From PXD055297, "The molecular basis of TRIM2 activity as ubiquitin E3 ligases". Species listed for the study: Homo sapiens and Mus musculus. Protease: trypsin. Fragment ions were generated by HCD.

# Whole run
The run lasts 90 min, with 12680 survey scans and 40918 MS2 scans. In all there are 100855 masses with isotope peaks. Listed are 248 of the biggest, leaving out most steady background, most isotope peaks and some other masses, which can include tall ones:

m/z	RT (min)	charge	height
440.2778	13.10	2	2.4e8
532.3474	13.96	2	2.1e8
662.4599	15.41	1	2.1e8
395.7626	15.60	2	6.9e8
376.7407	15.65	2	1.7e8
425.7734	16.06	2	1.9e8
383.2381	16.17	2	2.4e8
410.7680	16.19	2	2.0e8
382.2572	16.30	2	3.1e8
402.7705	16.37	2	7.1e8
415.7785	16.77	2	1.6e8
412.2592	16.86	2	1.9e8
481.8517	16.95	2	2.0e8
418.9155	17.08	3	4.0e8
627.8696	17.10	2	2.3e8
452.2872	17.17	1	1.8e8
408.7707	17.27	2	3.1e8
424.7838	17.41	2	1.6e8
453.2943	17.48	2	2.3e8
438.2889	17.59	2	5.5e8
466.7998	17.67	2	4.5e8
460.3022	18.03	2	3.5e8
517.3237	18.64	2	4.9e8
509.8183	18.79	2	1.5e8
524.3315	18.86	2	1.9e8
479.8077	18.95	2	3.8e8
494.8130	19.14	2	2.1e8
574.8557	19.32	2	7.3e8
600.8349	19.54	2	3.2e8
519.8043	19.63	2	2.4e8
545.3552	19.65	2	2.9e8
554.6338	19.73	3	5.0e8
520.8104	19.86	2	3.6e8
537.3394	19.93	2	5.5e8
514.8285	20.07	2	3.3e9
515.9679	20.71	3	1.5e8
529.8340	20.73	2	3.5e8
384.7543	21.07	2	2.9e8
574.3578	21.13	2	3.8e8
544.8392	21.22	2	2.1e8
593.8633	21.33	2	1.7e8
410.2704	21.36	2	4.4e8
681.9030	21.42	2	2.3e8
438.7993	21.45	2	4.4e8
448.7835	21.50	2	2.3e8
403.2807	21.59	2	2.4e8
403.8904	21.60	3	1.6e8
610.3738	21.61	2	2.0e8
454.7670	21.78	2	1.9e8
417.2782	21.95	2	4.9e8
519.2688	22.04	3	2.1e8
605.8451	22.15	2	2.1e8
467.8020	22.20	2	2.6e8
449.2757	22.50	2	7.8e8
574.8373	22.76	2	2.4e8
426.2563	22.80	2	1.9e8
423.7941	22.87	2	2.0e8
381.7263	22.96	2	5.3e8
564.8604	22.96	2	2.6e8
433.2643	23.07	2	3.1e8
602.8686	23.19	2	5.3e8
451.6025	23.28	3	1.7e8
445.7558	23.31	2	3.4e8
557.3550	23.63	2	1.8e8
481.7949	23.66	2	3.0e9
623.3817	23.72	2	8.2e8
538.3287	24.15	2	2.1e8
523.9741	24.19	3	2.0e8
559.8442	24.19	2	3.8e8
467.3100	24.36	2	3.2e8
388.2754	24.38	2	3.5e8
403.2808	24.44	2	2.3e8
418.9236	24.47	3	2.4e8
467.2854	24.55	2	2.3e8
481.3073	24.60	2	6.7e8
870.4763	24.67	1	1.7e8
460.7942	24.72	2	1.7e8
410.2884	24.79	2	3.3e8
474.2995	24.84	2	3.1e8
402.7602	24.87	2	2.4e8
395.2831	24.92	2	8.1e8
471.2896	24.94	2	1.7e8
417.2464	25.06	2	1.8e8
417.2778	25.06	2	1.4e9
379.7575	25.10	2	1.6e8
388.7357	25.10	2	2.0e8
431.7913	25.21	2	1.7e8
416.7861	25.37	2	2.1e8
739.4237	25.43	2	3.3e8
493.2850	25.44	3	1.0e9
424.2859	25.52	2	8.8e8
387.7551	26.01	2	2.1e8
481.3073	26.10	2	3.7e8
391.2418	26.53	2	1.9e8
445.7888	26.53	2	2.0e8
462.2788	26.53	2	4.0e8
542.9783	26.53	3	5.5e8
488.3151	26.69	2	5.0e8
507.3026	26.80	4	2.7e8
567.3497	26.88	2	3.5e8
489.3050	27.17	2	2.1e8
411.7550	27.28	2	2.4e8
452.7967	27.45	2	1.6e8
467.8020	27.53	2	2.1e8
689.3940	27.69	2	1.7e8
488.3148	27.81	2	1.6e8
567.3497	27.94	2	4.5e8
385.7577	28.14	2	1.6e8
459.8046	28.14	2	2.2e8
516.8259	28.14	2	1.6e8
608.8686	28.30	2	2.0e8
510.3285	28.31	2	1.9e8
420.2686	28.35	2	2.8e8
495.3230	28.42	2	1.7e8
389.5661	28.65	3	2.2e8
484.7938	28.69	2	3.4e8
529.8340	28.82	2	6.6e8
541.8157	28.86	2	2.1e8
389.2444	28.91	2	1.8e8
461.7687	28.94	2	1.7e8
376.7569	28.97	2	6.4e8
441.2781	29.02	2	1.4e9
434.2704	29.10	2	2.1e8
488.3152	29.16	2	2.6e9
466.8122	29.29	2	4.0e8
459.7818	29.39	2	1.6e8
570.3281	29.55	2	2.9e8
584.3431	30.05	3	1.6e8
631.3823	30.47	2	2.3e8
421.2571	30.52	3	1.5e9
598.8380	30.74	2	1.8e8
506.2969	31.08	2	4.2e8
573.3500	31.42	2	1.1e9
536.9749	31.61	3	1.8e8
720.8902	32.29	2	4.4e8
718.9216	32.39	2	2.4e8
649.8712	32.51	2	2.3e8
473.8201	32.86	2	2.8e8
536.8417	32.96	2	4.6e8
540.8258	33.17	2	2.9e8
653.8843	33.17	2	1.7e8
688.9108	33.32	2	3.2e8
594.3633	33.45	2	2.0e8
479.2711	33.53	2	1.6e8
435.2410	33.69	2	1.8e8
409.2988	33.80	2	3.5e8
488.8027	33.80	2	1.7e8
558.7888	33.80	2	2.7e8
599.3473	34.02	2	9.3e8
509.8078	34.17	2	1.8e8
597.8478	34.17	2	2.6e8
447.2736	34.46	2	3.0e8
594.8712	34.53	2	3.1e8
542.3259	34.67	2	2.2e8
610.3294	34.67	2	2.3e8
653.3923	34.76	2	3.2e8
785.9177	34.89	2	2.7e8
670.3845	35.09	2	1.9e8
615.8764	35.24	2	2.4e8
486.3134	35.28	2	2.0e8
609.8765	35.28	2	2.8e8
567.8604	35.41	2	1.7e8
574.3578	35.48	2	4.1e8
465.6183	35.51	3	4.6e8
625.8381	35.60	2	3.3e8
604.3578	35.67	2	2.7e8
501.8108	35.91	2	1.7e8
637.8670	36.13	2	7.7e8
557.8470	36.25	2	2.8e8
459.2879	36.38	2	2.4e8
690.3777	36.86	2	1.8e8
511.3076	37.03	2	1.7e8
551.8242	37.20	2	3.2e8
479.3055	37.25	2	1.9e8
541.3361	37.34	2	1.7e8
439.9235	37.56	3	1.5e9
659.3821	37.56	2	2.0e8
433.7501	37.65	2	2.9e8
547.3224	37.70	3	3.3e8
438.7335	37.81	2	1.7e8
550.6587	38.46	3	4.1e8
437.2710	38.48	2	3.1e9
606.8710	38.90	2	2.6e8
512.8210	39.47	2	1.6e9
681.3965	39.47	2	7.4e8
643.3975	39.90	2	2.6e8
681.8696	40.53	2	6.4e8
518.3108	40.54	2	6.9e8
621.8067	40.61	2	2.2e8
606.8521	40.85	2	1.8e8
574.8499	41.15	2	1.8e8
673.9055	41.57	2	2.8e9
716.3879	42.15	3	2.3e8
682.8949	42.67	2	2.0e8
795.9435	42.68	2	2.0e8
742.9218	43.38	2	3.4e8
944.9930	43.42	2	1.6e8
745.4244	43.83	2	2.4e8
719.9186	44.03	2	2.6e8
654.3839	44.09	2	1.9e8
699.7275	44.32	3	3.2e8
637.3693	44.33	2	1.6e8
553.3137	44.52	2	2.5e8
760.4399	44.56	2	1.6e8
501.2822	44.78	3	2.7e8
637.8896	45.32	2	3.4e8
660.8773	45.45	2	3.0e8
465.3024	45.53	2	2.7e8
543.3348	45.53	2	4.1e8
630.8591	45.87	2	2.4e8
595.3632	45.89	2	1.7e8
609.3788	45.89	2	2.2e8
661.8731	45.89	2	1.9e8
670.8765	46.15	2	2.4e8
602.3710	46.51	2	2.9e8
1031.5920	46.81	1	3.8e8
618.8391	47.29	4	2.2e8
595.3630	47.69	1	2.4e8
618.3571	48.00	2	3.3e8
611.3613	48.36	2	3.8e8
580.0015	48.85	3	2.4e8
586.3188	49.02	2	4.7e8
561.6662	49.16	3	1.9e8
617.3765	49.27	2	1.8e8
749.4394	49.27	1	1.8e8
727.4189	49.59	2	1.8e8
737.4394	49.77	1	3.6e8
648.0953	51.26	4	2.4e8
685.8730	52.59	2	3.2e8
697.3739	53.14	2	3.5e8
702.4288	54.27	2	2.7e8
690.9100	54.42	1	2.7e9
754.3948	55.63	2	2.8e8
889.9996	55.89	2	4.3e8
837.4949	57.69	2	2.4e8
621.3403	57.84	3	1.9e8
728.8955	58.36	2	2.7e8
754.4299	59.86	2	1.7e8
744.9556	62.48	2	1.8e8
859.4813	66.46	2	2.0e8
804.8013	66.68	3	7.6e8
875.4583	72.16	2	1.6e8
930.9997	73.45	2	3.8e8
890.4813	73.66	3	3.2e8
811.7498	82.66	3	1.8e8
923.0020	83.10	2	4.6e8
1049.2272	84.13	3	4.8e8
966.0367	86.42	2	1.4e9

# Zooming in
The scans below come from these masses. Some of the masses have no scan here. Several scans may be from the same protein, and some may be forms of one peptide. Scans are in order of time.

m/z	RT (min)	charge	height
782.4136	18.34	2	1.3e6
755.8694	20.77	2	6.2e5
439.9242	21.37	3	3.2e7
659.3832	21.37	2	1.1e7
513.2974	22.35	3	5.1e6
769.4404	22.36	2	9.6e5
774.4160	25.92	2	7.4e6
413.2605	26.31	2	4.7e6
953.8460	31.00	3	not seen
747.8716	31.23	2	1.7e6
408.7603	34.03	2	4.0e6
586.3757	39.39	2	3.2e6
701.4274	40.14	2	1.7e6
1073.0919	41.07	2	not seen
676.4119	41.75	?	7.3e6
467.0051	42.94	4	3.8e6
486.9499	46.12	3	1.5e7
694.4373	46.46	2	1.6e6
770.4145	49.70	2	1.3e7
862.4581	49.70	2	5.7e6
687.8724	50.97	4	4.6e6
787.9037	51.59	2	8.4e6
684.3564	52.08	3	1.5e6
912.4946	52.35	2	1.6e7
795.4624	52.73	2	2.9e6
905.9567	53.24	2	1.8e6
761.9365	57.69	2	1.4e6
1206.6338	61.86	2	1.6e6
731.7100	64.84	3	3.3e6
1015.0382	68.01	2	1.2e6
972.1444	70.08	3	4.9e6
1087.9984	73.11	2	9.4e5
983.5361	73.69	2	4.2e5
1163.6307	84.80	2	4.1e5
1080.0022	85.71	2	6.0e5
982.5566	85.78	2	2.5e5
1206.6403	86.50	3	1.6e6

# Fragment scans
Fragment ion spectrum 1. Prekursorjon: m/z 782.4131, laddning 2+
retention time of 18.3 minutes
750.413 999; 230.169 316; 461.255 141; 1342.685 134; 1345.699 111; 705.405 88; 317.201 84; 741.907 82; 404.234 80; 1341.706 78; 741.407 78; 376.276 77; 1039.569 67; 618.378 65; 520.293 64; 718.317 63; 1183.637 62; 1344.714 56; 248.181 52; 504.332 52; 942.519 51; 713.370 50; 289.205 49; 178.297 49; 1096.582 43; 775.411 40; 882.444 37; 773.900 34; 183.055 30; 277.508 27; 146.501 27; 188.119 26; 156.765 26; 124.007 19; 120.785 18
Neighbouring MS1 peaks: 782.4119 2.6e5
Peak identities: 376.276: y1 | 504.332: y2 | 618.378: y3 | 705.405: y4 | 317.201: b1 | 404.234: b2 | 461.255: b3 | 942.519: y7-CH4SO | 1039.569: y8-CH4SO | 882.444: b8-CH4SO | 289.205: a1 | 750.413: prec-CH4SO^2 | 773.900: prec-NH3^2 | 230.169: cleaved tag
Peptide call: [TMT6plex]-SSGPPGM[Oxidation]SNQK[TMT6plex]
How sure: almost certain
Source protein: Transcription factor 20 (Tcf20, Q9EPQ8)

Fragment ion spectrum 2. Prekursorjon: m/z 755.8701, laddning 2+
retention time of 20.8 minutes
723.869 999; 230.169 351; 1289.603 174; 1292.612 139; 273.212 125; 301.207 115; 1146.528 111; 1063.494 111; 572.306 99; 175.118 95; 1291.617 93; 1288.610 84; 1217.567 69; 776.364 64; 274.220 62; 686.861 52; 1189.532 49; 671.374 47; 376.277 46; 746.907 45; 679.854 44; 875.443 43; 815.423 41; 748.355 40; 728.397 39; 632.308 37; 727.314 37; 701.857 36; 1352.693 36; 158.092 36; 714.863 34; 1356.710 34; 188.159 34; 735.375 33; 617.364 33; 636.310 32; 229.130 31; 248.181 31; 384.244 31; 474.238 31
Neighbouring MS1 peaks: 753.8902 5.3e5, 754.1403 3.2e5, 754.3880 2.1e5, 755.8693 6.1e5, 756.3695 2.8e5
Peak identities: 175.118: y1 | 474.238: y4 | 632.308: y6 | 776.364: y8 | 875.443: y9 | 1063.494: y11 | 301.207: b1 | 636.310: b4 | 735.375: b5 | 158.092: y1-NH3 | 229.130: y2-NH3 | 1146.528: y12-CH4SO | 384.244: b2-CH4SO | 572.306: b4-CH4SO | 671.374: b5-CH4SO | 728.397: b6-CH4SO | 815.423: b7-CH4SO | 273.212: a1 | 723.869: prec-CH4SO^2 | 230.169: cleaved tag
Peptide call: [TMT6plex]-AM[Oxidation]GMVGSGTNNAR
How sure: highly likely
Source protein: 26S proteasome non-ATPase regulatory subunit 2 (Psmd2, Q8VDM4)

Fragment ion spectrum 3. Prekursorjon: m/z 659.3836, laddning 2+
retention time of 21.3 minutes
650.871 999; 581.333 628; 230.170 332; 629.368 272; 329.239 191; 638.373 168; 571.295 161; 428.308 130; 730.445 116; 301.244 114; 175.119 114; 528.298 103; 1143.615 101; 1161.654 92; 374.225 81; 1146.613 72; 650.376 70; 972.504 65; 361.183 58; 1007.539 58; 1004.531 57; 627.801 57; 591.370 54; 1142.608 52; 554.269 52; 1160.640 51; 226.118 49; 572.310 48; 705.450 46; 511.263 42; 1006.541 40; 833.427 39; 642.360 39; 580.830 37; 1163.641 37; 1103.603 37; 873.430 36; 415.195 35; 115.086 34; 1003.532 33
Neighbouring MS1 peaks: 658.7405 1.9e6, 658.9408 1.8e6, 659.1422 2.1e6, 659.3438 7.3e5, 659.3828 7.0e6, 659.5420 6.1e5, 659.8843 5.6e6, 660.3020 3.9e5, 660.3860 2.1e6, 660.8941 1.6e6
Peak identities: 175.119: y1 | 571.295: y6 | 329.239: b1 | 428.308: b2 | 591.370: b3 | 554.269: y6-NH3 | 873.430: y8-NH3 | 972.504: y9-NH3 | 730.445: b4-NH3 | 301.244: a1 | 650.376: prec-H2O^2 | 650.871: prec-NH3^2 | 226.118: PQ internal | 230.170: cleaved tag
Peptide call: [TMT6plex]-VVYRPQGGGR
How sure: almost certain
Source protein: Collagen alpha-1(XII) chain (Col12a1, Q60847)

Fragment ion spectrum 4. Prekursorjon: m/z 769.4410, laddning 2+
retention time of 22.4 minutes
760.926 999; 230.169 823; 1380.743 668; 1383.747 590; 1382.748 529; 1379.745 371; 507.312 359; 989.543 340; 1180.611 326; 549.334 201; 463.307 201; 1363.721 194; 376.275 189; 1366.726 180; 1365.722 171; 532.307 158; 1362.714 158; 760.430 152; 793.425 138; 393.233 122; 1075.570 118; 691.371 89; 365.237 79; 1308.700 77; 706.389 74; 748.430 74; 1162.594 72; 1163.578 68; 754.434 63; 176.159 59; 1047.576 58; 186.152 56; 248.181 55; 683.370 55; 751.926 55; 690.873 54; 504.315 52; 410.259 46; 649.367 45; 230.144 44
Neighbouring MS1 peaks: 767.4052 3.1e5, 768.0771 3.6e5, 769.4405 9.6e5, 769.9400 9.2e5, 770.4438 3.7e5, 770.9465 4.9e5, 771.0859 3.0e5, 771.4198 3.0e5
Peak identities: 376.275: y1 | 463.307: y2 | 649.367: y4 | 706.389: y5 | 793.425: y6 | 989.543: y8 | 393.233: b1 | 549.334: b2 | 1075.570: b8 | 1162.594: b9 | 532.307: b2-NH3 | 365.237: a1 | 1047.576: a8 | 760.430: prec-H2O^2 | 760.926: prec-NH3^2 | 230.169: cleaved tag
Peptide call: [TMT6plex]-YRPVSGGESK[TMT6plex]
How sure: almost certain
Source protein: Collagen alpha-1(XII) chain (Col12a1, Q60847)

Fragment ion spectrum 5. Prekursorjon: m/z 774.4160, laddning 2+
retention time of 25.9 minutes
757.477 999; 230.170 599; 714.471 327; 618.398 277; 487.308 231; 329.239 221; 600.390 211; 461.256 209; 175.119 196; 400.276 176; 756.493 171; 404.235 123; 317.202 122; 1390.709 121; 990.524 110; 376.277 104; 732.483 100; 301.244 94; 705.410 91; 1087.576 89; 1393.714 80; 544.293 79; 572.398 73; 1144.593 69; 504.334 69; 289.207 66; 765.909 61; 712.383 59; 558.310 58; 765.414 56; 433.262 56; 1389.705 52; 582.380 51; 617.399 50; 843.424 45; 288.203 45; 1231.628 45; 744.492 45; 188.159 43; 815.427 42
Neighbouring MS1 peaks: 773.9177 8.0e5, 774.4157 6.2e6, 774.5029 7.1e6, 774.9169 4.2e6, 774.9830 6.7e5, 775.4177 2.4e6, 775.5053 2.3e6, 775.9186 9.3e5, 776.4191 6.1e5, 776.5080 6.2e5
Compared with scan 1, the neutral mass is about 15.99 Da lighter. The peaks in common include scan 1's b1, b2, b3, y1, y2 and y4.
Peak identities: 376.277: y1 | 504.334: y2 | 705.410: y4 | 990.524: y7 | 1087.576: y8 | 544.293: y8^2 | 1144.593: y9 | 1231.628: y10 | 317.202: b1 | 404.235: b2 | 461.256: b3 | 558.310: b4 | 712.383: b6 | 843.424: b7 | 487.308: y2-NH3 | 289.207: a1 | 433.262: a3 | 815.427: a7 | 765.414: prec-H2O^2 | 765.909: prec-NH3^2 | 230.170: cleaved tag
Peptide call: [TMT6plex]-SSGPPGMSNQK[TMT6plex]
How sure: almost certain
Source protein: Transcription factor 20 (Tcf20, Q9EPQ8)

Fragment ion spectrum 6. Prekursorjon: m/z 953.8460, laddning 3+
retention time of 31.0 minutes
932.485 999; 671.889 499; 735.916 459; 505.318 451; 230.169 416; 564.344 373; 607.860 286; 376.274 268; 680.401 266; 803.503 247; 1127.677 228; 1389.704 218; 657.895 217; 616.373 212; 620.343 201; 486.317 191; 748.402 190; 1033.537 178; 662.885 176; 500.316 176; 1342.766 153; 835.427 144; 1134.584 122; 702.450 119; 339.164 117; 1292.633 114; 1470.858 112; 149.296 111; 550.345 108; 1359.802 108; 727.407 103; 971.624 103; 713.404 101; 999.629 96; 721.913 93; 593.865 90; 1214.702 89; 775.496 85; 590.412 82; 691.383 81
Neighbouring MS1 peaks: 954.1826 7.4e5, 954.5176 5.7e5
Peak identities: 376.274: y1 | 505.318: y2 | 620.343: y3 | 691.383: y4 | 748.402: y5 | 835.427: y6 | 932.485: y7 | 1033.537: y8 | 1134.584: y9 | 1292.633: y11 | 1389.704: y12 | 702.450: b2 | 803.503: b3 | 999.629: b5 | 500.316: b5^2 | 1127.677: b6 | 564.344: b6^2 | 1214.702: b7 | 607.860: b7^2 | 1342.766: b8 | 671.889: b8^2 | 735.916: b9^2 | 662.885: b8-H2O^2 | 727.407: b9-NH3^2 | 775.496: a3 | 971.624: a5 | 230.169: cleaved tag
Peptide call: [TMT6plex]-DK[TMT6plex]TPVQSQQPSATTPSGADEK[TMT6plex]
How sure: almost certain
Source protein: 26S proteasome non-ATPase regulatory subunit 2 (Psmd2, Q8VDM4)

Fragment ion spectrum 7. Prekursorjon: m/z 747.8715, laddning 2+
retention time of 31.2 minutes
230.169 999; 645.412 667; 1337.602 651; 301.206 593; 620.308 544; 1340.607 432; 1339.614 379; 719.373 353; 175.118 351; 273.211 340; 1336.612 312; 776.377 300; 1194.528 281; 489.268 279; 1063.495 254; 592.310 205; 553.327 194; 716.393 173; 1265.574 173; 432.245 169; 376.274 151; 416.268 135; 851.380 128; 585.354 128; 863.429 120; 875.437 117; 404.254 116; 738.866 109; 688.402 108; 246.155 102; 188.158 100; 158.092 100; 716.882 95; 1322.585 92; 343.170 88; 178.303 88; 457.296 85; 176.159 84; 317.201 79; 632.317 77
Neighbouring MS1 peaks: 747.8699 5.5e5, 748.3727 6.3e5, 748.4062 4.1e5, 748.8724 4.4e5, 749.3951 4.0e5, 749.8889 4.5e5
Against scan 2, this peptide measures about 16.00 Da lighter. Shared peaks include that scan's b1, y1, y6, y8, y9 and y11. Shifted by that mass: scan 2's b4 to 620.308, b5 to 719.373.
Peak identities: 175.118: y1 | 246.155: y2 | 632.317: y6 | 776.377: y8 | 875.437: y9 | 1063.495: y11 | 1194.528: y12 | 301.206: b1 | 432.245: b2 | 489.268: b3 | 620.308: b4 | 719.373: b5 | 863.429: b7 | 158.092: y1-NH3 | 343.170: y3-NH3 | 273.211: a1 | 404.254: a2 | 592.310: a4 | 738.866: prec-H2O^2 | 230.169: cleaved tag
Peptide call: [TMT6plex]-AMGMVGSGTNNAR
How sure: almost certain
Source protein: 26S proteasome non-ATPase regulatory subunit 2 (Psmd2, Q8VDM4)

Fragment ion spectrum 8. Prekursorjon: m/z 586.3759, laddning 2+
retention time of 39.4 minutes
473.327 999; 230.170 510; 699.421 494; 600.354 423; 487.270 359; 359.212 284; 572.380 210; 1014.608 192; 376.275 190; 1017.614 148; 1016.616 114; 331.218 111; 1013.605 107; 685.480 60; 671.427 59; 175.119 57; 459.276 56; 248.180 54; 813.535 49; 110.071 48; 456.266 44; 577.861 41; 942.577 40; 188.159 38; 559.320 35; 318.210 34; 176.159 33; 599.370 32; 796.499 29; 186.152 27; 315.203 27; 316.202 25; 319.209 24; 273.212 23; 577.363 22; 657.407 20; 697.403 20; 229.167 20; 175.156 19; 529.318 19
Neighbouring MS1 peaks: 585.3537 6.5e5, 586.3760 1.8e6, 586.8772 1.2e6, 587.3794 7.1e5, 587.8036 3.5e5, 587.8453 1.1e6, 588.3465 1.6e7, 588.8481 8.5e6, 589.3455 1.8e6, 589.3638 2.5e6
Peak identities: nothing assigned
Peptide call: unknown

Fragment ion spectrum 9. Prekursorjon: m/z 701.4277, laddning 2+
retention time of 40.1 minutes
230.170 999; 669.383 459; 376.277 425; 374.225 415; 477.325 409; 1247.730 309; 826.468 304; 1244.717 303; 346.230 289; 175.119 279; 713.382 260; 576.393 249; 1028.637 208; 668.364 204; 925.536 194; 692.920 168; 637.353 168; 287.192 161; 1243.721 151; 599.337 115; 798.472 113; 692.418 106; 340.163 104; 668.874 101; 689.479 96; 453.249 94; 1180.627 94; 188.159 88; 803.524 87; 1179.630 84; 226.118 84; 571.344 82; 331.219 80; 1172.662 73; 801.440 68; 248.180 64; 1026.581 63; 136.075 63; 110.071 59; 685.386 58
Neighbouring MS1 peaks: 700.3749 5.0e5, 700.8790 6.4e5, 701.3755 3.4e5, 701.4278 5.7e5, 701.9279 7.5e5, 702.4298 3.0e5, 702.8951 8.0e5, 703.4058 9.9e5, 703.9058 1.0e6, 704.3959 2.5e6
Peak identities: 376.277: y1 | 477.325: y2 | 576.393: y3 | 689.479: y4 | 803.524: y5 | 1028.637: y7 | 287.192: b1 | 374.225: b2 | 599.337: b4 | 713.382: b5 | 826.468: b6 | 925.536: b7 | 1026.581: b8 | 346.230: a2 | 571.344: a4 | 685.386: a5 | 798.472: a6 | 692.418: prec-H2O^2 | 692.920: prec-NH3^2 | 226.118: PQ internal | 340.163: PQN internal | 453.249: PQNL internal | 230.170: cleaved tag
Peptide call: [TMT6plex]-GSPQNLVTK[TMT6plex]
How sure: almost certain
Source protein: Collagen alpha-1(XII) chain (Col12a1, Q60847)

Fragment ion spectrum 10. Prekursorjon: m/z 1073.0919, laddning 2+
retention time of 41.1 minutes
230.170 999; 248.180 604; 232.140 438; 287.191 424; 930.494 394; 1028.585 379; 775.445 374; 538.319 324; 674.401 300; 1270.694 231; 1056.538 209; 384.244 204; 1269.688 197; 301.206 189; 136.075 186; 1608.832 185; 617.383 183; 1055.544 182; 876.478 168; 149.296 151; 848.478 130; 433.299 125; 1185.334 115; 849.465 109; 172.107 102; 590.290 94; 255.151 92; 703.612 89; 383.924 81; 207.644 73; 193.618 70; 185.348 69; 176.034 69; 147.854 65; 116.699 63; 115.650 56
Peak identities: 433.299: y2 | 617.383: y4 | 674.401: y5 | 775.445: y6 | 1028.585: y9 | 1269.688: y12 | 287.191: b1 | 384.244: b2 | 538.319: b4 | 876.478: b8 | 848.478: a8 | 230.170: cleaved tag | 1270.694: y12 iso1
Peptide call: [TMT6plex]-GPPGPPGSPGSPGVTGPSGK[TMT6plex]
How sure: highly likely
Source protein: Collagen alpha-1(XII) chain (Col12a1, Q60847)

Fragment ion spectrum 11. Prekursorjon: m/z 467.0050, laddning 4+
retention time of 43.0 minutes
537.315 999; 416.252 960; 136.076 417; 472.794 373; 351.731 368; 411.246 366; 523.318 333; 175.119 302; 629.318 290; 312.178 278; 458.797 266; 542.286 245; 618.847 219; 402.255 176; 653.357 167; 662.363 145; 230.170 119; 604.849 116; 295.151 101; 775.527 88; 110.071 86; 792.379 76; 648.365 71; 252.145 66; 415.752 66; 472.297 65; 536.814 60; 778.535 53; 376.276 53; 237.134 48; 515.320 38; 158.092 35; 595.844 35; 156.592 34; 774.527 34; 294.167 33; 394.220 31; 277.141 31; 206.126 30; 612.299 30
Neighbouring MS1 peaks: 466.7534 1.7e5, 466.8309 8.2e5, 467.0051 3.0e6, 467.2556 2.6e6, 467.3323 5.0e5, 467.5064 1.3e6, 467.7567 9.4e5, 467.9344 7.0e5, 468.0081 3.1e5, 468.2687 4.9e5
Peak identities: 175.119: y1 | 312.178: y2 | 156.592: y2^2 | 411.246: y3 | 206.126: y3^2 | 542.286: y4 | 629.318: y5 | 792.379: y6 | 351.731: b2^2 | 416.252: b3^2 | 472.794: b4^2 | 537.315: b5^2 | 618.847: b6^2 | 662.363: b7^2 | 158.092: y1-NH3 | 294.167: y2-H2O | 295.151: y2-NH3 | 394.220: y3-NH3 | 653.357: b7-H2O^2 | 237.134: VH internal | 110.071: imm. H | 136.076: imm. Y | 230.170: cleaved tag
Peptide call: [TMT6plex]-K[TMT6plex]DEIEYSMVHR
How sure: almost certain
Source protein: U3 small nucleolar RNA-associated protein 6 homolog (Utp6, Q8VCY6)

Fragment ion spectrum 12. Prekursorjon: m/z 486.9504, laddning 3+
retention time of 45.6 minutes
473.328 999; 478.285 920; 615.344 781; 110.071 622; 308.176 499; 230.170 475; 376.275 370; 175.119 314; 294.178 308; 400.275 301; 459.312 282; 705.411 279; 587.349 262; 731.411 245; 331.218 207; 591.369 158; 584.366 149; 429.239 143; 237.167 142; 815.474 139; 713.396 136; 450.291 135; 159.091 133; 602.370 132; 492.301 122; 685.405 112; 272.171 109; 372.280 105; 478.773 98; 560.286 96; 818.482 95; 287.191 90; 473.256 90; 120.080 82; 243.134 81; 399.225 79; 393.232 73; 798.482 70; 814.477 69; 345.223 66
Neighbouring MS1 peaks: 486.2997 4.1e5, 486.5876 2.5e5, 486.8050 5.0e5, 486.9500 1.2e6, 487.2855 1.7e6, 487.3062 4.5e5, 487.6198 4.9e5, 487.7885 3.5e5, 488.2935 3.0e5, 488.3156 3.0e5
Peak identities: 376.275: y1 | 473.328: y2 | 237.167: y2^2 | 602.370: y3 | 731.411: y4 | 331.218: b1 | 478.285: b2 | 615.344: b3 | 308.176: b3^2 | 429.239: b5^2 | 713.396: y4-H2O | 450.291: a2 | 587.349: a3 | 243.134: IE internal | 110.071: imm. H | 120.080: imm. F | 230.170: cleaved tag
Peptide call: [TMT6plex]-TFHIEEPK[TMT6plex]
How sure: almost certain
Source protein: GPI-anchor transamidase component PIGT (Pigt, Q8BXQ2)

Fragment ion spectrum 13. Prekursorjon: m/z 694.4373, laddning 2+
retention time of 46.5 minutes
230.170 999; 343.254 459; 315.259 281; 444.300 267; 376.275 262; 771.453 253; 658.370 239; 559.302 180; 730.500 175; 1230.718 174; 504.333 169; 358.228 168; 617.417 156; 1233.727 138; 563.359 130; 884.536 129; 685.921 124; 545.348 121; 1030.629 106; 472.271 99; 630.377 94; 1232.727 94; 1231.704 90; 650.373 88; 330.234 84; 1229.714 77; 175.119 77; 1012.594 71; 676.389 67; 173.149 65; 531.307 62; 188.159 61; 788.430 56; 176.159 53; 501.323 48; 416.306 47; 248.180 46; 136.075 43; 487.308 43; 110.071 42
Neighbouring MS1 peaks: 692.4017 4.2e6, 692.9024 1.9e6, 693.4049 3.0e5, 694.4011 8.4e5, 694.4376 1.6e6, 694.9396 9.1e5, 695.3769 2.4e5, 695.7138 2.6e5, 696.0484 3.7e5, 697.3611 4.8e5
Peak identities: 376.275: y1 | 504.333: y2 | 617.417: y3 | 730.500: y4 | 358.228: b1 | 472.271: b2 | 559.302: b3 | 658.370: b4 | 771.453: b5 | 884.536: b6 | 1012.594: b7 | 487.308: y2-NH3 | 330.234: a1 | 531.307: a3 | 630.377: a4 | 685.921: prec-NH3^2 | 230.170: cleaved tag
Peptide call: [TMT6plex]-QNSVLLQK[TMT6plex]
How sure: almost certain
Source protein: Collagen alpha-1(XII) chain (Col12a1, Q60847)

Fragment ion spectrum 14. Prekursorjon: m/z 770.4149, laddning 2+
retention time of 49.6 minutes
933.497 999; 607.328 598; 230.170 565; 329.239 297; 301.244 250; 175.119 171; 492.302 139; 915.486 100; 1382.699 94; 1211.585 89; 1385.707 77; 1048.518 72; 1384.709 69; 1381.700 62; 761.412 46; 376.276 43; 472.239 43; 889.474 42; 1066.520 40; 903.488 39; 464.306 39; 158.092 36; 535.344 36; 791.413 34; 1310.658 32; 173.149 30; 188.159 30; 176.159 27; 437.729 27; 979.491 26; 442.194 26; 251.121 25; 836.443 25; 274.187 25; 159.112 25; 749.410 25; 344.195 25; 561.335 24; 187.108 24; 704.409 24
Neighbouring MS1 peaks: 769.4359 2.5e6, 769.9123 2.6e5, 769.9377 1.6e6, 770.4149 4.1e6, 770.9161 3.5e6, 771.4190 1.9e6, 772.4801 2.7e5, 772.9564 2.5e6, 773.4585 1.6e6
Peak identities: 175.119: y1 | 274.187: y2 | 561.335: y5 | 749.410: y7 | 836.443: y8 | 933.497: y9 | 1048.518: y10 | 1211.585: y11 | 329.239: b1 | 492.302: b2 | 607.328: b3 | 791.413: b5 | 979.491: b7 | 1066.520: b8 | 158.092: y1-NH3 | 344.195: y3-NH3 | 915.486: y9-H2O | 301.244: a1 | 464.306: a2 | 761.412: prec-H2O^2 | 159.112: SV-CO internal | 187.108: SV internal | 230.170: cleaved tag
Peptide call: [TMT6plex]-VYDPSTSSLSVR
How sure: almost certain
Source protein: Collagen alpha-1(XII) chain (Col12a1, Q60847)

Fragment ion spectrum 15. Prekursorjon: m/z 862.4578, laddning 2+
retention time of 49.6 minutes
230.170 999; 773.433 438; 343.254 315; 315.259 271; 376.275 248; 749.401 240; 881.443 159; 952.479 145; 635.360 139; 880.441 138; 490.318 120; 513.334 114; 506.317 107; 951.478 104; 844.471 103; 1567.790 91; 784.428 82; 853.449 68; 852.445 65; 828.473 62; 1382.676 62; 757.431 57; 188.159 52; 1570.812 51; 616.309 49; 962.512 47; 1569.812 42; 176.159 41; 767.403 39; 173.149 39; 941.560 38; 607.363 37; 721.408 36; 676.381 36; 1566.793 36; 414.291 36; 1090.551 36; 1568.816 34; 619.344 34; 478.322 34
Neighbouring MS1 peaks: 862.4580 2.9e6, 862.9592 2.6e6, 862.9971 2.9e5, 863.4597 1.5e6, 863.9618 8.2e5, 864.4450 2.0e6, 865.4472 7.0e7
Peak identities: 376.275: y1 | 490.318: y2 | 676.381: y4 | 773.433: y5 | 844.471: y6 | 343.254: b1 | 506.317: b2 | 635.360: b3 | 749.401: b4 | 880.441: b5 | 951.478: b6 | 315.259: a1 | 478.322: a2 | 607.363: a3 | 721.408: a4 | 852.445: a5 | 853.449: prec-H2O^2 | 230.170: cleaved tag
Peptide call: [TMT6plex]-IYENMAPGENK[TMT6plex]
How sure: almost certain
Source protein: 26S proteasome non-ATPase regulatory subunit 2 (Psmd2, Q8VDM4)

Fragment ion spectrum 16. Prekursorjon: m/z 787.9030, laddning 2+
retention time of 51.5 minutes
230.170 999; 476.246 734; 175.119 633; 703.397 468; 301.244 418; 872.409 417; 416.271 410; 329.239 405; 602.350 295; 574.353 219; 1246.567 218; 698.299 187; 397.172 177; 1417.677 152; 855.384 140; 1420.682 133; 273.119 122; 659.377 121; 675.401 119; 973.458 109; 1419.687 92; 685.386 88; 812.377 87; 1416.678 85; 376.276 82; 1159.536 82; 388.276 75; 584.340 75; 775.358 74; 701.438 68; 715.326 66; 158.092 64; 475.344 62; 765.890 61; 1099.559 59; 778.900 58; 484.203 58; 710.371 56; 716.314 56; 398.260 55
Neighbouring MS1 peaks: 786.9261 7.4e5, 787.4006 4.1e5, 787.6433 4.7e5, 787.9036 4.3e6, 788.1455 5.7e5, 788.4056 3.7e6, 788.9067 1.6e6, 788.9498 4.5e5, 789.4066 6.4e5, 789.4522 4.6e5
Peak identities: 175.119: y1 | 476.246: y4 | 775.358: y7 | 872.409: y8 | 973.458: y9 | 1159.536: y10 | 1246.567: y11 | 329.239: b1 | 416.271: b2 | 602.350: b3 | 703.397: b4 | 1099.559: b8 | 158.092: y1-NH3 | 273.119: y2-NH3 | 855.384: y8-NH3 | 398.260: b2-H2O | 584.340: b3-H2O | 685.386: b4-H2O | 301.244: a1 | 388.276: a2 | 574.353: a3 | 675.401: a4 | 778.900: prec-H2O^2 | 397.172: PPSD internal | 484.203: PPSDS internal | 230.170: cleaved tag
Peptide call: [TMT6plex]-VSWTPPSDSVDR
How sure: almost certain
Source protein: Collagen alpha-1(XII) chain (Col12a1, Q60847)

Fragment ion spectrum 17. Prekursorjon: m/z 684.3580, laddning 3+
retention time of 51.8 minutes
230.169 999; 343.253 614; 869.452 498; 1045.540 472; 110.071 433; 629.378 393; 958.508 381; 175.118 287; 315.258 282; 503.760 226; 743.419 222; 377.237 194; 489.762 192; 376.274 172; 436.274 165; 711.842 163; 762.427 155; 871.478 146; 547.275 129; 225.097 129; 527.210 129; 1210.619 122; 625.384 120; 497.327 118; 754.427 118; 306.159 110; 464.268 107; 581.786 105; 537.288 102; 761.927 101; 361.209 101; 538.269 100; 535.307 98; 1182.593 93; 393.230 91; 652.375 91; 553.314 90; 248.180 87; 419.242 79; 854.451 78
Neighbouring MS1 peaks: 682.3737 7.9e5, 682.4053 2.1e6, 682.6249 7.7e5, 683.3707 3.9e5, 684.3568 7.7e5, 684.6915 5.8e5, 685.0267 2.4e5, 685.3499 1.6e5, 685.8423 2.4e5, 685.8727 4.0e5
Peak identities: 175.118: y1 | 306.159: y2 | 419.242: y3 | 629.378: y5 | 743.419: y6 | 871.478: y7 | 958.508: y8 | 1045.540: y9 | 1182.593: y10 | 343.253: b1 | 497.327: b3 | 625.384: b4 | 754.427: b5 | 869.452: b6 | 503.760: b7^2 | 547.275: b8^2 | 711.842: b11^2 | 854.451: y7-NH3 | 538.269: b8-H2O^2 | 581.786: b9-H2O^2 | 315.258: a1 | 225.097: HS internal | 527.210: PGQED internal | 110.071: imm. H | 230.169: cleaved tag
Peptide call: [TMT6plex]-LPGQEDHSSQNPLIMR
How sure: almost certain
Source protein: Transcription factor 20 (Tcf20, Q9EPQ8)

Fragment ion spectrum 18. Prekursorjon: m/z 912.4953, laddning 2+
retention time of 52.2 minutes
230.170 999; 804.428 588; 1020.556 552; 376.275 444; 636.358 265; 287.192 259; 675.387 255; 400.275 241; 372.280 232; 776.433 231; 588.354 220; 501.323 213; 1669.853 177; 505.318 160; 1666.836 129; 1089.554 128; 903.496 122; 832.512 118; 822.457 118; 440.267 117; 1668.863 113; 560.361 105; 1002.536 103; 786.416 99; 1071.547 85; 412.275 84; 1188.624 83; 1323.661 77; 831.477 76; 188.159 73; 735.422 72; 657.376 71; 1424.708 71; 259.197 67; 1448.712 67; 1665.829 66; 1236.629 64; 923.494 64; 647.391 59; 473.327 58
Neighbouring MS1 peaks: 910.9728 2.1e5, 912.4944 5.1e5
Peak identities: 376.275: y1 | 505.318: y2 | 636.358: y3 | 735.422: y4 | 822.457: y5 | 923.494: y6 | 1020.556: y7 | 1236.629: y9 | 1323.661: y10 | 1424.708: y11 | 287.192: b1 | 400.275: b2 | 501.323: b3 | 588.354: b4 | 675.387: b5 | 804.428: b6 | 1002.536: b8 | 1089.554: b9 | 1188.624: b10 | 1448.712: b12 | 657.376: b5-H2O | 786.416: b6-H2O | 1071.547: b9-H2O | 259.197: a1 | 372.280: a2 | 473.327: a3 | 560.361: a4 | 647.391: a5 | 776.433: a6 | 903.496: prec-H2O^2 | 230.170: cleaved tag
Peptide call: [TMT6plex]-GLTSSEPTSVMEK[TMT6plex]
How sure: almost certain
Source protein: Collagen alpha-1(XII) chain (Col12a1, Q60847)

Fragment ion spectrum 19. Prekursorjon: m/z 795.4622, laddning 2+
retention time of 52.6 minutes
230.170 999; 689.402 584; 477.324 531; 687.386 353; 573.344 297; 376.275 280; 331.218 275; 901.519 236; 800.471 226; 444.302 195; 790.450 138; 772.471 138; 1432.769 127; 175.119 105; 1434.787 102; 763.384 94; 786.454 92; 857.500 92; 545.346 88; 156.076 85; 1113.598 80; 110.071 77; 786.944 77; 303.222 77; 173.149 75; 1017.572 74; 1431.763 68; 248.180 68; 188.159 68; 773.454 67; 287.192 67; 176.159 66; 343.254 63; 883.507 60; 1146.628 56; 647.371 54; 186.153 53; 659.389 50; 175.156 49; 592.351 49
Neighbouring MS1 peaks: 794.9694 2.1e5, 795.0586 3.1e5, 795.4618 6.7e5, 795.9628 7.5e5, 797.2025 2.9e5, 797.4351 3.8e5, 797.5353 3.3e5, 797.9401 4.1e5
Peak identities: 376.275: y1 | 477.324: y2 | 592.351: y3 | 689.402: y4 | 790.450: y5 | 1017.572: y7 | 1146.628: y8 | 331.218: b1 | 444.302: b2 | 573.344: b3 | 687.386: b4 | 800.471: b5 | 901.519: b6 | 1113.598: b8 | 883.507: b6-H2O | 303.222: a1 | 545.346: a3 | 659.389: a4 | 772.471: a5 | 786.454: prec-H2O^2 | 786.944: prec-NH3^2 | 230.170: cleaved tag
Peptide call: [TMT6plex]-TLENLTPDTK[TMT6plex]
How sure: almost certain
Source protein: Collagen alpha-1(XII) chain (Col12a1, Q60847)

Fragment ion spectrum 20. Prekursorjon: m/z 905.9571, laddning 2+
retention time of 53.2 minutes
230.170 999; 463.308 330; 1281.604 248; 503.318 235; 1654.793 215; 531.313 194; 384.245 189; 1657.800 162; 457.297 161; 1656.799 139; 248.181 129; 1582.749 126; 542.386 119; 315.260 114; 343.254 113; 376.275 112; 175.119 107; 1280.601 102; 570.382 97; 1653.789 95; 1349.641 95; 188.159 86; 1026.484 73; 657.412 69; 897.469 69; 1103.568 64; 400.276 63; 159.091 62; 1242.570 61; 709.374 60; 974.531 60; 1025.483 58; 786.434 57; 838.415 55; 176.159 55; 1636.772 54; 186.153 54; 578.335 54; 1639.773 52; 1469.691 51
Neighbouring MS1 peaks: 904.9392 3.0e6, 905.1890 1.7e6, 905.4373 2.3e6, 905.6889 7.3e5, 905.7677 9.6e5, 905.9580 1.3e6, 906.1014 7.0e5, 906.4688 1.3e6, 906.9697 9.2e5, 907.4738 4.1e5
Peak identities: 175.119: y1 | 1025.483: y10 | 1280.601: y13 | 384.245: b2 | 531.313: b3 | 786.434: b6 | 503.318: a3 | 230.170: cleaved tag | 1026.484: y10 iso1
Peptide call: [TMT6plex]-PGFPGTPGMQGPPGER
How sure: more likely than not
Source protein: Collagen alpha-1(XII) chain (Col12a1, Q60847), if the peptide is right

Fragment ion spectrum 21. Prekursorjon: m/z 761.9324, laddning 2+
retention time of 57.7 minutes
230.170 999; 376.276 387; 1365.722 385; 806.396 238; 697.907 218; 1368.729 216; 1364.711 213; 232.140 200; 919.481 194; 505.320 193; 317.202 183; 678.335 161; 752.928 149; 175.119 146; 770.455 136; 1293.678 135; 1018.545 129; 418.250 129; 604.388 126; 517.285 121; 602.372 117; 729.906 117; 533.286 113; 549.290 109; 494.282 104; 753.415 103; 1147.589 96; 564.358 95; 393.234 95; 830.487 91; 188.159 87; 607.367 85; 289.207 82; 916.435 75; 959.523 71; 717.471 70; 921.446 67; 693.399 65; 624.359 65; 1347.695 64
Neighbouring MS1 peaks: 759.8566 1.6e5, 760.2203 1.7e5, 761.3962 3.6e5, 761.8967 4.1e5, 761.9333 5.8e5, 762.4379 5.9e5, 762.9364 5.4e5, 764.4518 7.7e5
Peak identities: 376.276: y1 | 505.320: y2 | 604.388: y3 | 717.471: y4 | 317.202: b1 | 418.250: b2 | 549.290: b3 | 678.335: b4 | 806.396: b5 | 919.481: b6 | 1018.545: b7 | 1147.589: b8 | 289.207: a1 | 752.928: prec-H2O^2 | 753.415: prec-NH3^2 | 230.170: cleaved tag
Peptide call: [TMT6plex]-STMEQLVEK[TMT6plex]
How sure: almost certain
Source protein: Myotubularin-related protein 13 (Sbf2, E9PXF8)

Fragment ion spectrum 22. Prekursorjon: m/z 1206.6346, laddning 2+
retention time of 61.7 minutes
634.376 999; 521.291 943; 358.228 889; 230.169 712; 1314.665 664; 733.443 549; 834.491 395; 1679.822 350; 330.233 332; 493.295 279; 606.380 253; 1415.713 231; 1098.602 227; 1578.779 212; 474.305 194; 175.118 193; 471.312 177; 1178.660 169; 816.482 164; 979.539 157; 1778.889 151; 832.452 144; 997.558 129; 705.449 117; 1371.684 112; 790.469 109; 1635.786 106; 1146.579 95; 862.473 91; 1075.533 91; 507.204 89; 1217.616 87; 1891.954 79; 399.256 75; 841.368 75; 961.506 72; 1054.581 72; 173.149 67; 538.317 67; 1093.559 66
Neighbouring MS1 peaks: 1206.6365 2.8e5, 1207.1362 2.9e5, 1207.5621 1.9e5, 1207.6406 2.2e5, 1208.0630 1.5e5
Peak identities: 175.118: y1 | 474.305: y4 | 832.452: y7 | 961.506: y8 | 1075.533: y10 | 1146.579: y11 | 1217.616: y12 | 1314.665: y13 | 1415.713: y14 | 1578.779: y15 | 1679.822: y16 | 1778.889: y17 | 1891.954: y18 | 358.228: b1 | 521.291: b2 | 634.376: b3 | 733.443: b4 | 834.491: b5 | 997.558: b6 | 1098.602: b7 | 816.482: b5-H2O | 979.539: b6-H2O | 330.233: a1 | 493.295: a2 | 606.380: a3 | 705.449: a4 | 230.169: cleaved tag
Peptide call: [TMT6plex]-QYLVTYTPAAGGETQEVTVR
How sure: almost certain
Source protein: Collagen alpha-1(XII) chain (Col12a1, Q60847)

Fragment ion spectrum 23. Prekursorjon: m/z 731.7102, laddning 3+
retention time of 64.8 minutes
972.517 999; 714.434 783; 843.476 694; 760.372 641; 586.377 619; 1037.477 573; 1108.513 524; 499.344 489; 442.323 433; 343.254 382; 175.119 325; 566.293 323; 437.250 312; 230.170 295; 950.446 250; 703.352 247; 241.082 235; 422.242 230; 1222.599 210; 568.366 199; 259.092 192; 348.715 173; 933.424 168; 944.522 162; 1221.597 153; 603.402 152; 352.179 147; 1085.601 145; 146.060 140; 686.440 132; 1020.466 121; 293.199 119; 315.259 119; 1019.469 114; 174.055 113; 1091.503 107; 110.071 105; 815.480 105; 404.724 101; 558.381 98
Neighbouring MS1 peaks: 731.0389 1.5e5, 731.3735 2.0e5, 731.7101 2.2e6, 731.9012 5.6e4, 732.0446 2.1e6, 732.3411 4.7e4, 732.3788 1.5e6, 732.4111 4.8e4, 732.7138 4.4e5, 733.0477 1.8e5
Peak identities: 175.119: y1 | 437.250: y3 | 566.293: y4 | 703.352: y5 | 352.179: y5^2 | 760.372: y6 | 950.446: y7 | 1037.477: y8 | 1108.513: y9 | 1221.597: y10 | 343.254: b1 | 442.323: b2 | 499.344: b3 | 586.377: b4 | 714.434: b5 | 843.476: b6 | 972.517: b7 | 1085.601: b8 | 933.424: y7-NH3 | 1019.469: y8-H2O | 568.366: b4-H2O | 315.259: a1 | 558.381: a4 | 686.440: a5 | 815.480: a6 | 944.522: a7 | 241.082: EE-H2O internal | 259.092: EE internal | 110.071: imm. H | 230.170: cleaved tag | 1020.466: y8-H2O iso1 | 1222.599: y10 iso1
Peptide call: [TMT6plex]-LVGSQEELASW[Trp->Kynurenin]GHEYVR
How sure: highly likely
Source protein: 26S proteasome non-ATPase regulatory subunit 2 (Psmd2, Q8VDM4)

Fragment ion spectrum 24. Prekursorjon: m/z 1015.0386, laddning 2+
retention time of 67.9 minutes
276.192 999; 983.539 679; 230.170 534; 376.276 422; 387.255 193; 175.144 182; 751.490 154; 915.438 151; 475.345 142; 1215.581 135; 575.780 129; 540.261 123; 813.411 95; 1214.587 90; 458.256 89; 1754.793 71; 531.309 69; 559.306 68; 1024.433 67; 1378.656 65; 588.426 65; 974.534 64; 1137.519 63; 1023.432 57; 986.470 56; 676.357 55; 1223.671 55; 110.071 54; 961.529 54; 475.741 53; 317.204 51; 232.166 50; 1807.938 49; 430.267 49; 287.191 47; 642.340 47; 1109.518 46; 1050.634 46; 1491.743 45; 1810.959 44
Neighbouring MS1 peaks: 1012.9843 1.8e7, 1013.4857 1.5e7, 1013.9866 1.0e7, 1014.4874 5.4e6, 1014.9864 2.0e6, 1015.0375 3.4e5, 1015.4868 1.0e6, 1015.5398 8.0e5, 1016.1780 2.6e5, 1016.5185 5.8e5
Peak identities: 376.276: y1 | 475.345: y2 | 588.426: y3 | 751.490: y4 | 1050.634: y7 | 287.191: b1 | 458.256: b3 | 559.306: b4 | 642.340: b5-CH4SO | 915.438: b8-CH4SO | 986.470: b9-CH4SO | 1214.587: b11-CH4SO | 531.309: a4 | 230.170: cleaved tag | 1215.581: b11-CH4SO iso1
Peptide call: [TMT6plex]-GGNTM[Oxidation]TGDAIDYLVK[TMT6plex]
How sure: almost certain
Source protein: Collagen alpha-1(XII) chain (Col12a1, Q60847)

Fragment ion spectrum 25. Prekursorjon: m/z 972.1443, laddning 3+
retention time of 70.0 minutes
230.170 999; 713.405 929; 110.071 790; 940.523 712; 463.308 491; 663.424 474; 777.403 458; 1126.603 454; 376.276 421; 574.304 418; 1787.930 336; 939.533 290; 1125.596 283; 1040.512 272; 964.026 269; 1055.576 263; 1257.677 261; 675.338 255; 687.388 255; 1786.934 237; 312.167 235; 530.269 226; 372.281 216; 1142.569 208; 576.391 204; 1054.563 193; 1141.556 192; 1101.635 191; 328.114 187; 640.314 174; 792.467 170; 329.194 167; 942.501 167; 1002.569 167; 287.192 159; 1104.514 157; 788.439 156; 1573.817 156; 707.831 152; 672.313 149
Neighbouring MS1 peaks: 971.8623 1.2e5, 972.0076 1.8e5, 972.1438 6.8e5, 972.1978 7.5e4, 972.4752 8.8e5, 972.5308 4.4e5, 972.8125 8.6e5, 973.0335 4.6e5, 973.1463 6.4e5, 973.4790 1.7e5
Peak identities: 376.276: y1 | 463.308: y2 | 576.391: y3 | 663.424: y4 | 792.467: y5 | 939.533: y6 | 1054.563: y7 | 1125.596: y8 | 777.403: b5 | 1104.514: b8 | 713.405: b5-CH4SO | 1040.512: b8-CH4SO | 1141.556: b9-CH4SO | 328.114: DPD internal | 110.071: imm. H | 230.170: cleaved tag | 1142.569: b9-CH4SO iso1
Peptide call: [TMT6plex]-M[Oxidation]IATDPDDTHAYNVADFESLSK[TMT6plex]
How sure: highly likely
Source protein: Collagen alpha-1(XII) chain (Col12a1, Q60847)
Another precursor seems to contribute: [TMT6plex]-GSAEITTLVLAENSPGR, 2+, precursor 972.53. Ions: 329.194: y3 | 530.269: y5 | 574.304: b4 | 687.388: b5 | 788.439: b6 | 942.501: y9 | 1002.569: b8 | 1101.635: b9 | 1257.677: y12

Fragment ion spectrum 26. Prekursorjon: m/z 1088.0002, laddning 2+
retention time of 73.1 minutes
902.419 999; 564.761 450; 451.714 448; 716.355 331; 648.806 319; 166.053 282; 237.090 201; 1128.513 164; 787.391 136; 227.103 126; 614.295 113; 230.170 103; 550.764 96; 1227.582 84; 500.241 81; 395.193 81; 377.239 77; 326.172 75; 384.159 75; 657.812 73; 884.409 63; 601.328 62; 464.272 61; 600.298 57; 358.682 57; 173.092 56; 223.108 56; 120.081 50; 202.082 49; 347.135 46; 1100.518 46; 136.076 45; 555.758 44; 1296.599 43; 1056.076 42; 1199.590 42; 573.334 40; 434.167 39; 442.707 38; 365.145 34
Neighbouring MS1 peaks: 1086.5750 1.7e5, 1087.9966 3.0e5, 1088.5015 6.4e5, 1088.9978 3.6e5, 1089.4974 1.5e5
Peak identities: 166.053: y1 | 237.090: y2 | 384.159: y3 | 377.239: b1 | 464.272: b2 | 601.328: b3 | 716.355: b4 | 787.391: b5 | 902.419: b6 | 1128.513: b8 | 564.761: b8^2 | 1227.582: b9 | 614.295: b9^2 | 657.812: b10^2 | 173.092: y2-CH4SO | 884.409: b6-H2O | 555.758: b8-H2O^2 | 1296.599: b10-H2O | 648.806: b10-H2O^2 | 573.334: a3 | 1100.518: a8 | 1199.590: a9 | 202.082: NS internal | 227.103: PE internal | 326.172: PEV internal | 347.135: SYN-H2O internal | 365.145: SYN internal | 120.081: imm. F | 136.076: imm. Y | 230.170: cleaved tag
Peptide call: [TMT6plex]-FSHDADPEVSYNSIFAM[Oxidation]
How sure: almost certain
Source protein: 26S proteasome non-ATPase regulatory subunit 2 (Psmd2, Q8VDM4)

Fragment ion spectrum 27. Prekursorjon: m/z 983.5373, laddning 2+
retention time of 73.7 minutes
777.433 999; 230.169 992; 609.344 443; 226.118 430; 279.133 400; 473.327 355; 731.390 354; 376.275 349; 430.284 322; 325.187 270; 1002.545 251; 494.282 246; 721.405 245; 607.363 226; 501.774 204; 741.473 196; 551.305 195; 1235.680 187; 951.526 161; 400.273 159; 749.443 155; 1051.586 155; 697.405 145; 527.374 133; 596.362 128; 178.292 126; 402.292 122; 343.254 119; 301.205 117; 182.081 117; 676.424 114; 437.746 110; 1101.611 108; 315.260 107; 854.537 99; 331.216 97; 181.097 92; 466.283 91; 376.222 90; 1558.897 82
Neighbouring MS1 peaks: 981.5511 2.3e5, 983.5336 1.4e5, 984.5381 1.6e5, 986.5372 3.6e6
Peak identities: 376.275: y1 | 596.362: y3 | 697.405: y4 | 1051.586: y8 | 1235.680: y10 | 343.254: b1 | 430.284: b2 | 731.390: b4 | 609.344: y10-H2O^2 | 315.260: a1 | 402.292: a2 | 230.169: cleaved tag
Peptide call: [TMT6plex]-LSWDPSPSAVTGYK[TMT6plex]
How sure: almost certain
Source protein: Collagen alpha-1(XII) chain (Col12a1, Q60847)

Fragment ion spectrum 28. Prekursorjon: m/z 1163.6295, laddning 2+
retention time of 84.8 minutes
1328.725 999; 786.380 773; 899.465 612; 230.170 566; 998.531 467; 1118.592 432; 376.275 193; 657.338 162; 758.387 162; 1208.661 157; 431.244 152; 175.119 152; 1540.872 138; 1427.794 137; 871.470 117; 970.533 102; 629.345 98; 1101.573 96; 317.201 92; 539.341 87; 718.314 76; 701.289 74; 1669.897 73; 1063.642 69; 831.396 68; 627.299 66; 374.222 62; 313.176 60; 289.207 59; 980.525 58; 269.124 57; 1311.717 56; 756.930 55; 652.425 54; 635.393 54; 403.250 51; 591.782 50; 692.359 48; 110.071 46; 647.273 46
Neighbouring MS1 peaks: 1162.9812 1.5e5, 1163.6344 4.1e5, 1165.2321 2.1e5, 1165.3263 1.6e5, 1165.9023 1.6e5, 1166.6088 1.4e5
Peak identities: 175.119: y1 | 1118.592: y10 | 1328.725: y12 | 1427.794: y13 | 1540.872: y14 | 317.201: b1 | 374.222: b2 | 431.244: b3 | 657.338: b5 | 786.380: b6 | 899.465: b7 | 998.531: b8 | 1208.661: b10 | 1101.573: y10-NH3 | 980.525: b8-H2O | 289.207: a1 | 403.250: a3 | 629.345: a5 | 758.387: a6 | 871.470: a7 | 970.533: a8 | 269.124: PGN internal | 647.273: PGNTNY internal | 230.170: cleaved tag
Peptide call: [TMT6plex]-SGGPEELVPIPGNTNYAILR
How sure: almost certain
Source protein: Collagen alpha-1(XII) chain (Col12a1, Q60847)

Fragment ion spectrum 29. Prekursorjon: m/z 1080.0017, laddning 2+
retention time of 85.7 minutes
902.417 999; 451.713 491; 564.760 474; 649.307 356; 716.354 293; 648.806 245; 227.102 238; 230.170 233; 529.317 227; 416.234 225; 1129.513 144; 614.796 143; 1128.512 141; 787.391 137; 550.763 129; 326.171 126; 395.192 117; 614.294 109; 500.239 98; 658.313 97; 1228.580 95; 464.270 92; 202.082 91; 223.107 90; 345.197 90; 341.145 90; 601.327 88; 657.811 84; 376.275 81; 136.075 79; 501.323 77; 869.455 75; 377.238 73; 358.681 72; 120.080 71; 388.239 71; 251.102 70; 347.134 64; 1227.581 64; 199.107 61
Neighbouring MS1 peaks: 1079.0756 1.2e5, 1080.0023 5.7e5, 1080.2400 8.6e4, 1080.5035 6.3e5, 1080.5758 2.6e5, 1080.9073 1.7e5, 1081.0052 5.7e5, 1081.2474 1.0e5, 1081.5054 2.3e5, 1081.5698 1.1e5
Compared with scan 26, this peptide measures about 16.00 Da lighter. Shared peaks include that scan's b4, b5, b6, b8, b8^2, b9, b9^2 and b10^2.
Peak identities: 377.238: b1 | 464.270: b2 | 601.327: b3 | 716.354: b4 | 787.391: b5 | 902.417: b6 | 1128.512: b8 | 564.760: b8^2 | 1227.581: b9 | 614.294: b9^2 | 657.811: b10^2 | 648.806: b10-H2O^2 | 199.107: PE-CO internal | 202.082: NS internal | 223.107: SY-CO internal | 227.102: PE internal | 251.102: SY internal | 326.171: PEV internal | 120.080: imm. F | 136.075: imm. Y | 230.170: cleaved tag | 614.796: b9^2 iso1 | 649.307: b10-H2O^2 iso1 | 658.313: b10^2 iso1 | 1129.513: b8 iso1 | 1228.580: b9 iso1
Peptide call: [TMT6plex]-FSHDADPEVSYNSIFAM
How sure: almost certain
Source protein: 26S proteasome non-ATPase regulatory subunit 2 (Psmd2, Q8VDM4)

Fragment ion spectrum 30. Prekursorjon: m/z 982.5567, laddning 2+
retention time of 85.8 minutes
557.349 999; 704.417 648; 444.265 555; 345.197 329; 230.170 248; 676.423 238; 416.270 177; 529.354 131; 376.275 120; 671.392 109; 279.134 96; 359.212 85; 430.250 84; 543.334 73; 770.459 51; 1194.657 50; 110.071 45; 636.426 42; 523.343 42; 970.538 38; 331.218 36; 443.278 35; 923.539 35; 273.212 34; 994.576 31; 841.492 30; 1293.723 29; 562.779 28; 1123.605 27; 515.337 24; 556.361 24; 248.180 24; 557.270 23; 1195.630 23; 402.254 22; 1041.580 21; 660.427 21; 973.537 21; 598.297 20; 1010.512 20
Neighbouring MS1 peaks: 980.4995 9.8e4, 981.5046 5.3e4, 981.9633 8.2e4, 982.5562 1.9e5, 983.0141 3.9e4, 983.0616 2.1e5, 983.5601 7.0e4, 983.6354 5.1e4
Peak identities: 376.275: y1 | 523.343: y2 | 636.426: y3 | 923.539: y6 | 994.576: y7 | 1194.657: y9 | 1293.723: y10 | 359.212: b1 | 430.250: b2 | 543.334: b3 | 671.392: b4 | 770.459: b5 | 841.492: b6 | 970.538: b7 | 1041.580: b8 | 331.218: a1 | 402.254: a2 | 515.337: a3 | 230.170: cleaved tag
Peptide call: [TMT6plex]-EALQVAEAGTELFK[TMT6plex]
How sure: almost certain
Source protein: U3 small nucleolar RNA-associated protein 6 homolog (Utp6, Q8VCY6)

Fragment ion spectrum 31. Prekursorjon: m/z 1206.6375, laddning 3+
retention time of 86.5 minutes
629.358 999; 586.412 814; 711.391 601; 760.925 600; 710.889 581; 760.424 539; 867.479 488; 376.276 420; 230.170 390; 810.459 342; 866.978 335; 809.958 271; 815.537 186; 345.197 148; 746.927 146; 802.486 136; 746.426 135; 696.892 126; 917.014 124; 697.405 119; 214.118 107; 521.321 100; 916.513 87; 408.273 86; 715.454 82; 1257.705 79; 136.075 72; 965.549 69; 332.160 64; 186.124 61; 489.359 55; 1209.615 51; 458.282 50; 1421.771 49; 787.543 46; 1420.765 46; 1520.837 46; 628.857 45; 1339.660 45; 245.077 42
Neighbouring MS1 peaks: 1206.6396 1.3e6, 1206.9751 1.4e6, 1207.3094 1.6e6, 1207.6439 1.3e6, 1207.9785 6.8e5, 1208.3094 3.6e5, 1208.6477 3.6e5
Peak identities: 376.276: y1 | 489.359: y2 | 586.412: y3 | 715.454: y4 | 802.486: y5 | 965.549: y6 | 1209.615: y8 | 345.197: b1 | 458.282: b2 | 815.537: b3 | 408.273: b3^2 | 521.321: b5^2 | 1257.705: b7 | 629.358: b7^2 | 1420.765: b8 | 710.889: b8^2 | 760.424: b9^2 | 809.958: b10^2 | 866.978: b11^2 | 916.513: b12^2 | 787.543: a3 | 186.124: VN-CO internal | 214.118: VN internal | 245.077: ED internal | 136.075: imm. Y | 230.170: cleaved tag | 711.391: b8^2 iso1 | 760.925: b9^2 iso1 | 810.459: b10^2 iso1 | 867.479: b11^2 iso1 | 917.014: b12^2 iso1 | 1421.771: b8 iso1
Peptide call: [TMT6plex]-DLK[TMT6plex]PETDYVVNVYSVVEDEYSEPLK[TMT6plex]
How sure: almost certain
Source protein: Collagen alpha-1(XII) chain (Col12a1, Q60847)

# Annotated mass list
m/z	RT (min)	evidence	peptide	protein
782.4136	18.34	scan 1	[TMT6plex]-SSGPPGM[Oxidation]SNQK[TMT6plex]	Tcf20
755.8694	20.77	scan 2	[TMT6plex]-AM[Oxidation]GMVGSGTNNAR	Psmd2
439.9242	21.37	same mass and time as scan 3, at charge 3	[TMT6plex]-VVYRPQGGGR	Col12a1
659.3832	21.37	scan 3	[TMT6plex]-VVYRPQGGGR	Col12a1
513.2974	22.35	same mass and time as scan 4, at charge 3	[TMT6plex]-YRPVSGGESK[TMT6plex]	Col12a1
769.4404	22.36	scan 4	[TMT6plex]-YRPVSGGESK[TMT6plex]	Col12a1
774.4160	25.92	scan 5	[TMT6plex]-SSGPPGMSNQK[TMT6plex]	Tcf20
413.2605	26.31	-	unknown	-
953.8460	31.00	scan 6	[TMT6plex]-DK[TMT6plex]TPVQSQQPSATTPSGADEK[TMT6plex]	Psmd2
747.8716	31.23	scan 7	[TMT6plex]-AMGMVGSGTNNAR	Psmd2
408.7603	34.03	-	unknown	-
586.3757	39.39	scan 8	unknown	-
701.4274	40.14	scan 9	[TMT6plex]-GSPQNLVTK[TMT6plex]	Col12a1
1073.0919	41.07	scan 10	[TMT6plex]-GPPGPPGSPGSPGVTGPSGK[TMT6plex]	Col12a1
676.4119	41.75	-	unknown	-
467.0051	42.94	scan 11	[TMT6plex]-K[TMT6plex]DEIEYSMVHR	Utp6
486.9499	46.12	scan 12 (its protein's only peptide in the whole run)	[TMT6plex]-TFHIEEPK[TMT6plex]	Pigt (rests on one peptide)
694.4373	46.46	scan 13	[TMT6plex]-QNSVLLQK[TMT6plex]	Col12a1
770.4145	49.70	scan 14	[TMT6plex]-VYDPSTSSLSVR	Col12a1
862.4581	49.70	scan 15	[TMT6plex]-IYENMAPGENK[TMT6plex]	Psmd2
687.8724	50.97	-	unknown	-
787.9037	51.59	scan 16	[TMT6plex]-VSWTPPSDSVDR	Col12a1
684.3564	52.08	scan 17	[TMT6plex]-LPGQEDHSSQNPLIMR	Tcf20
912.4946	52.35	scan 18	[TMT6plex]-GLTSSEPTSVMEK[TMT6plex]	Col12a1
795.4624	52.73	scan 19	[TMT6plex]-TLENLTPDTK[TMT6plex]	Col12a1
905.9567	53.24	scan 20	[TMT6plex]-PGFPGTPGMQGPPGER (uncertain)	Col12a1, if the peptide is right
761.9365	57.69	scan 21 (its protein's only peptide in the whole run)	[TMT6plex]-STMEQLVEK[TMT6plex]	Sbf2 (rests on one peptide)
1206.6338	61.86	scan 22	[TMT6plex]-QYLVTYTPAAGGETQEVTVR	Col12a1
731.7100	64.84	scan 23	[TMT6plex]-LVGSQEELASW[Trp->Kynurenin]GHEYVR	Psmd2
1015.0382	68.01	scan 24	[TMT6plex]-GGNTM[Oxidation]TGDAIDYLVK[TMT6plex]	Col12a1
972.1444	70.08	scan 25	[TMT6plex]-M[Oxidation]IATDPDDTHAYNVADFESLSK[TMT6plex]	Col12a1
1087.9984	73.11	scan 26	[TMT6plex]-FSHDADPEVSYNSIFAM[Oxidation]	Psmd2
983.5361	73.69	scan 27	[TMT6plex]-LSWDPSPSAVTGYK[TMT6plex]	Col12a1
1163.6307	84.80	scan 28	[TMT6plex]-SGGPEELVPIPGNTNYAILR	Col12a1
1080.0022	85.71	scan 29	[TMT6plex]-FSHDADPEVSYNSIFAM	Psmd2
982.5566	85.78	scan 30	[TMT6plex]-EALQVAEAGTELFK[TMT6plex]	Utp6
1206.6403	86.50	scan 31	[TMT6plex]-DLK[TMT6plex]PETDYVVNVYSVVEDEYSEPLK[TMT6plex]	Col12a1

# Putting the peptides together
- Scans 1, 5 and 17: 2 peptides of Transcription factor 20 (Tcf20, Q9EPQ8). These scans cover residues 1228-1238 and 1267-1282 of its 1987 residues.
- Scans 2, 6, 7, 15, 23, 26 and 29: 5 peptides of 26S proteasome non-ATPase regulatory subunit 2 (Psmd2, Q8VDM4). These scans cover residues 7-27, 109-119, 144-160 and 713-740 of its 908 residues.
- Scans 3, 4, 9, 10, 13, 14, 16, 18, 19, 22, 24, 25, 27, 28 and 31: 15 peptides of Collagen alpha-1(XII) chain (Col12a1, Q60847). These scans cover residues 214-228, 352-365, 409-421, 757-766, 778-787, 843-862, 906-914, 1028-1037, 1345-1366, 1403-1414, 1443-1467, 1807-1814, 1854-1865, 1884-1903 and 2856-2875 of its 3120 residues. Scan 20 may belong here too.
- Scans 11 and 30: 2 peptides of U3 small nucleolar RNA-associated protein 6 homolog (Utp6, Q8VCY6). These scans cover residues 81-91 and 388-401 of its 597 residues.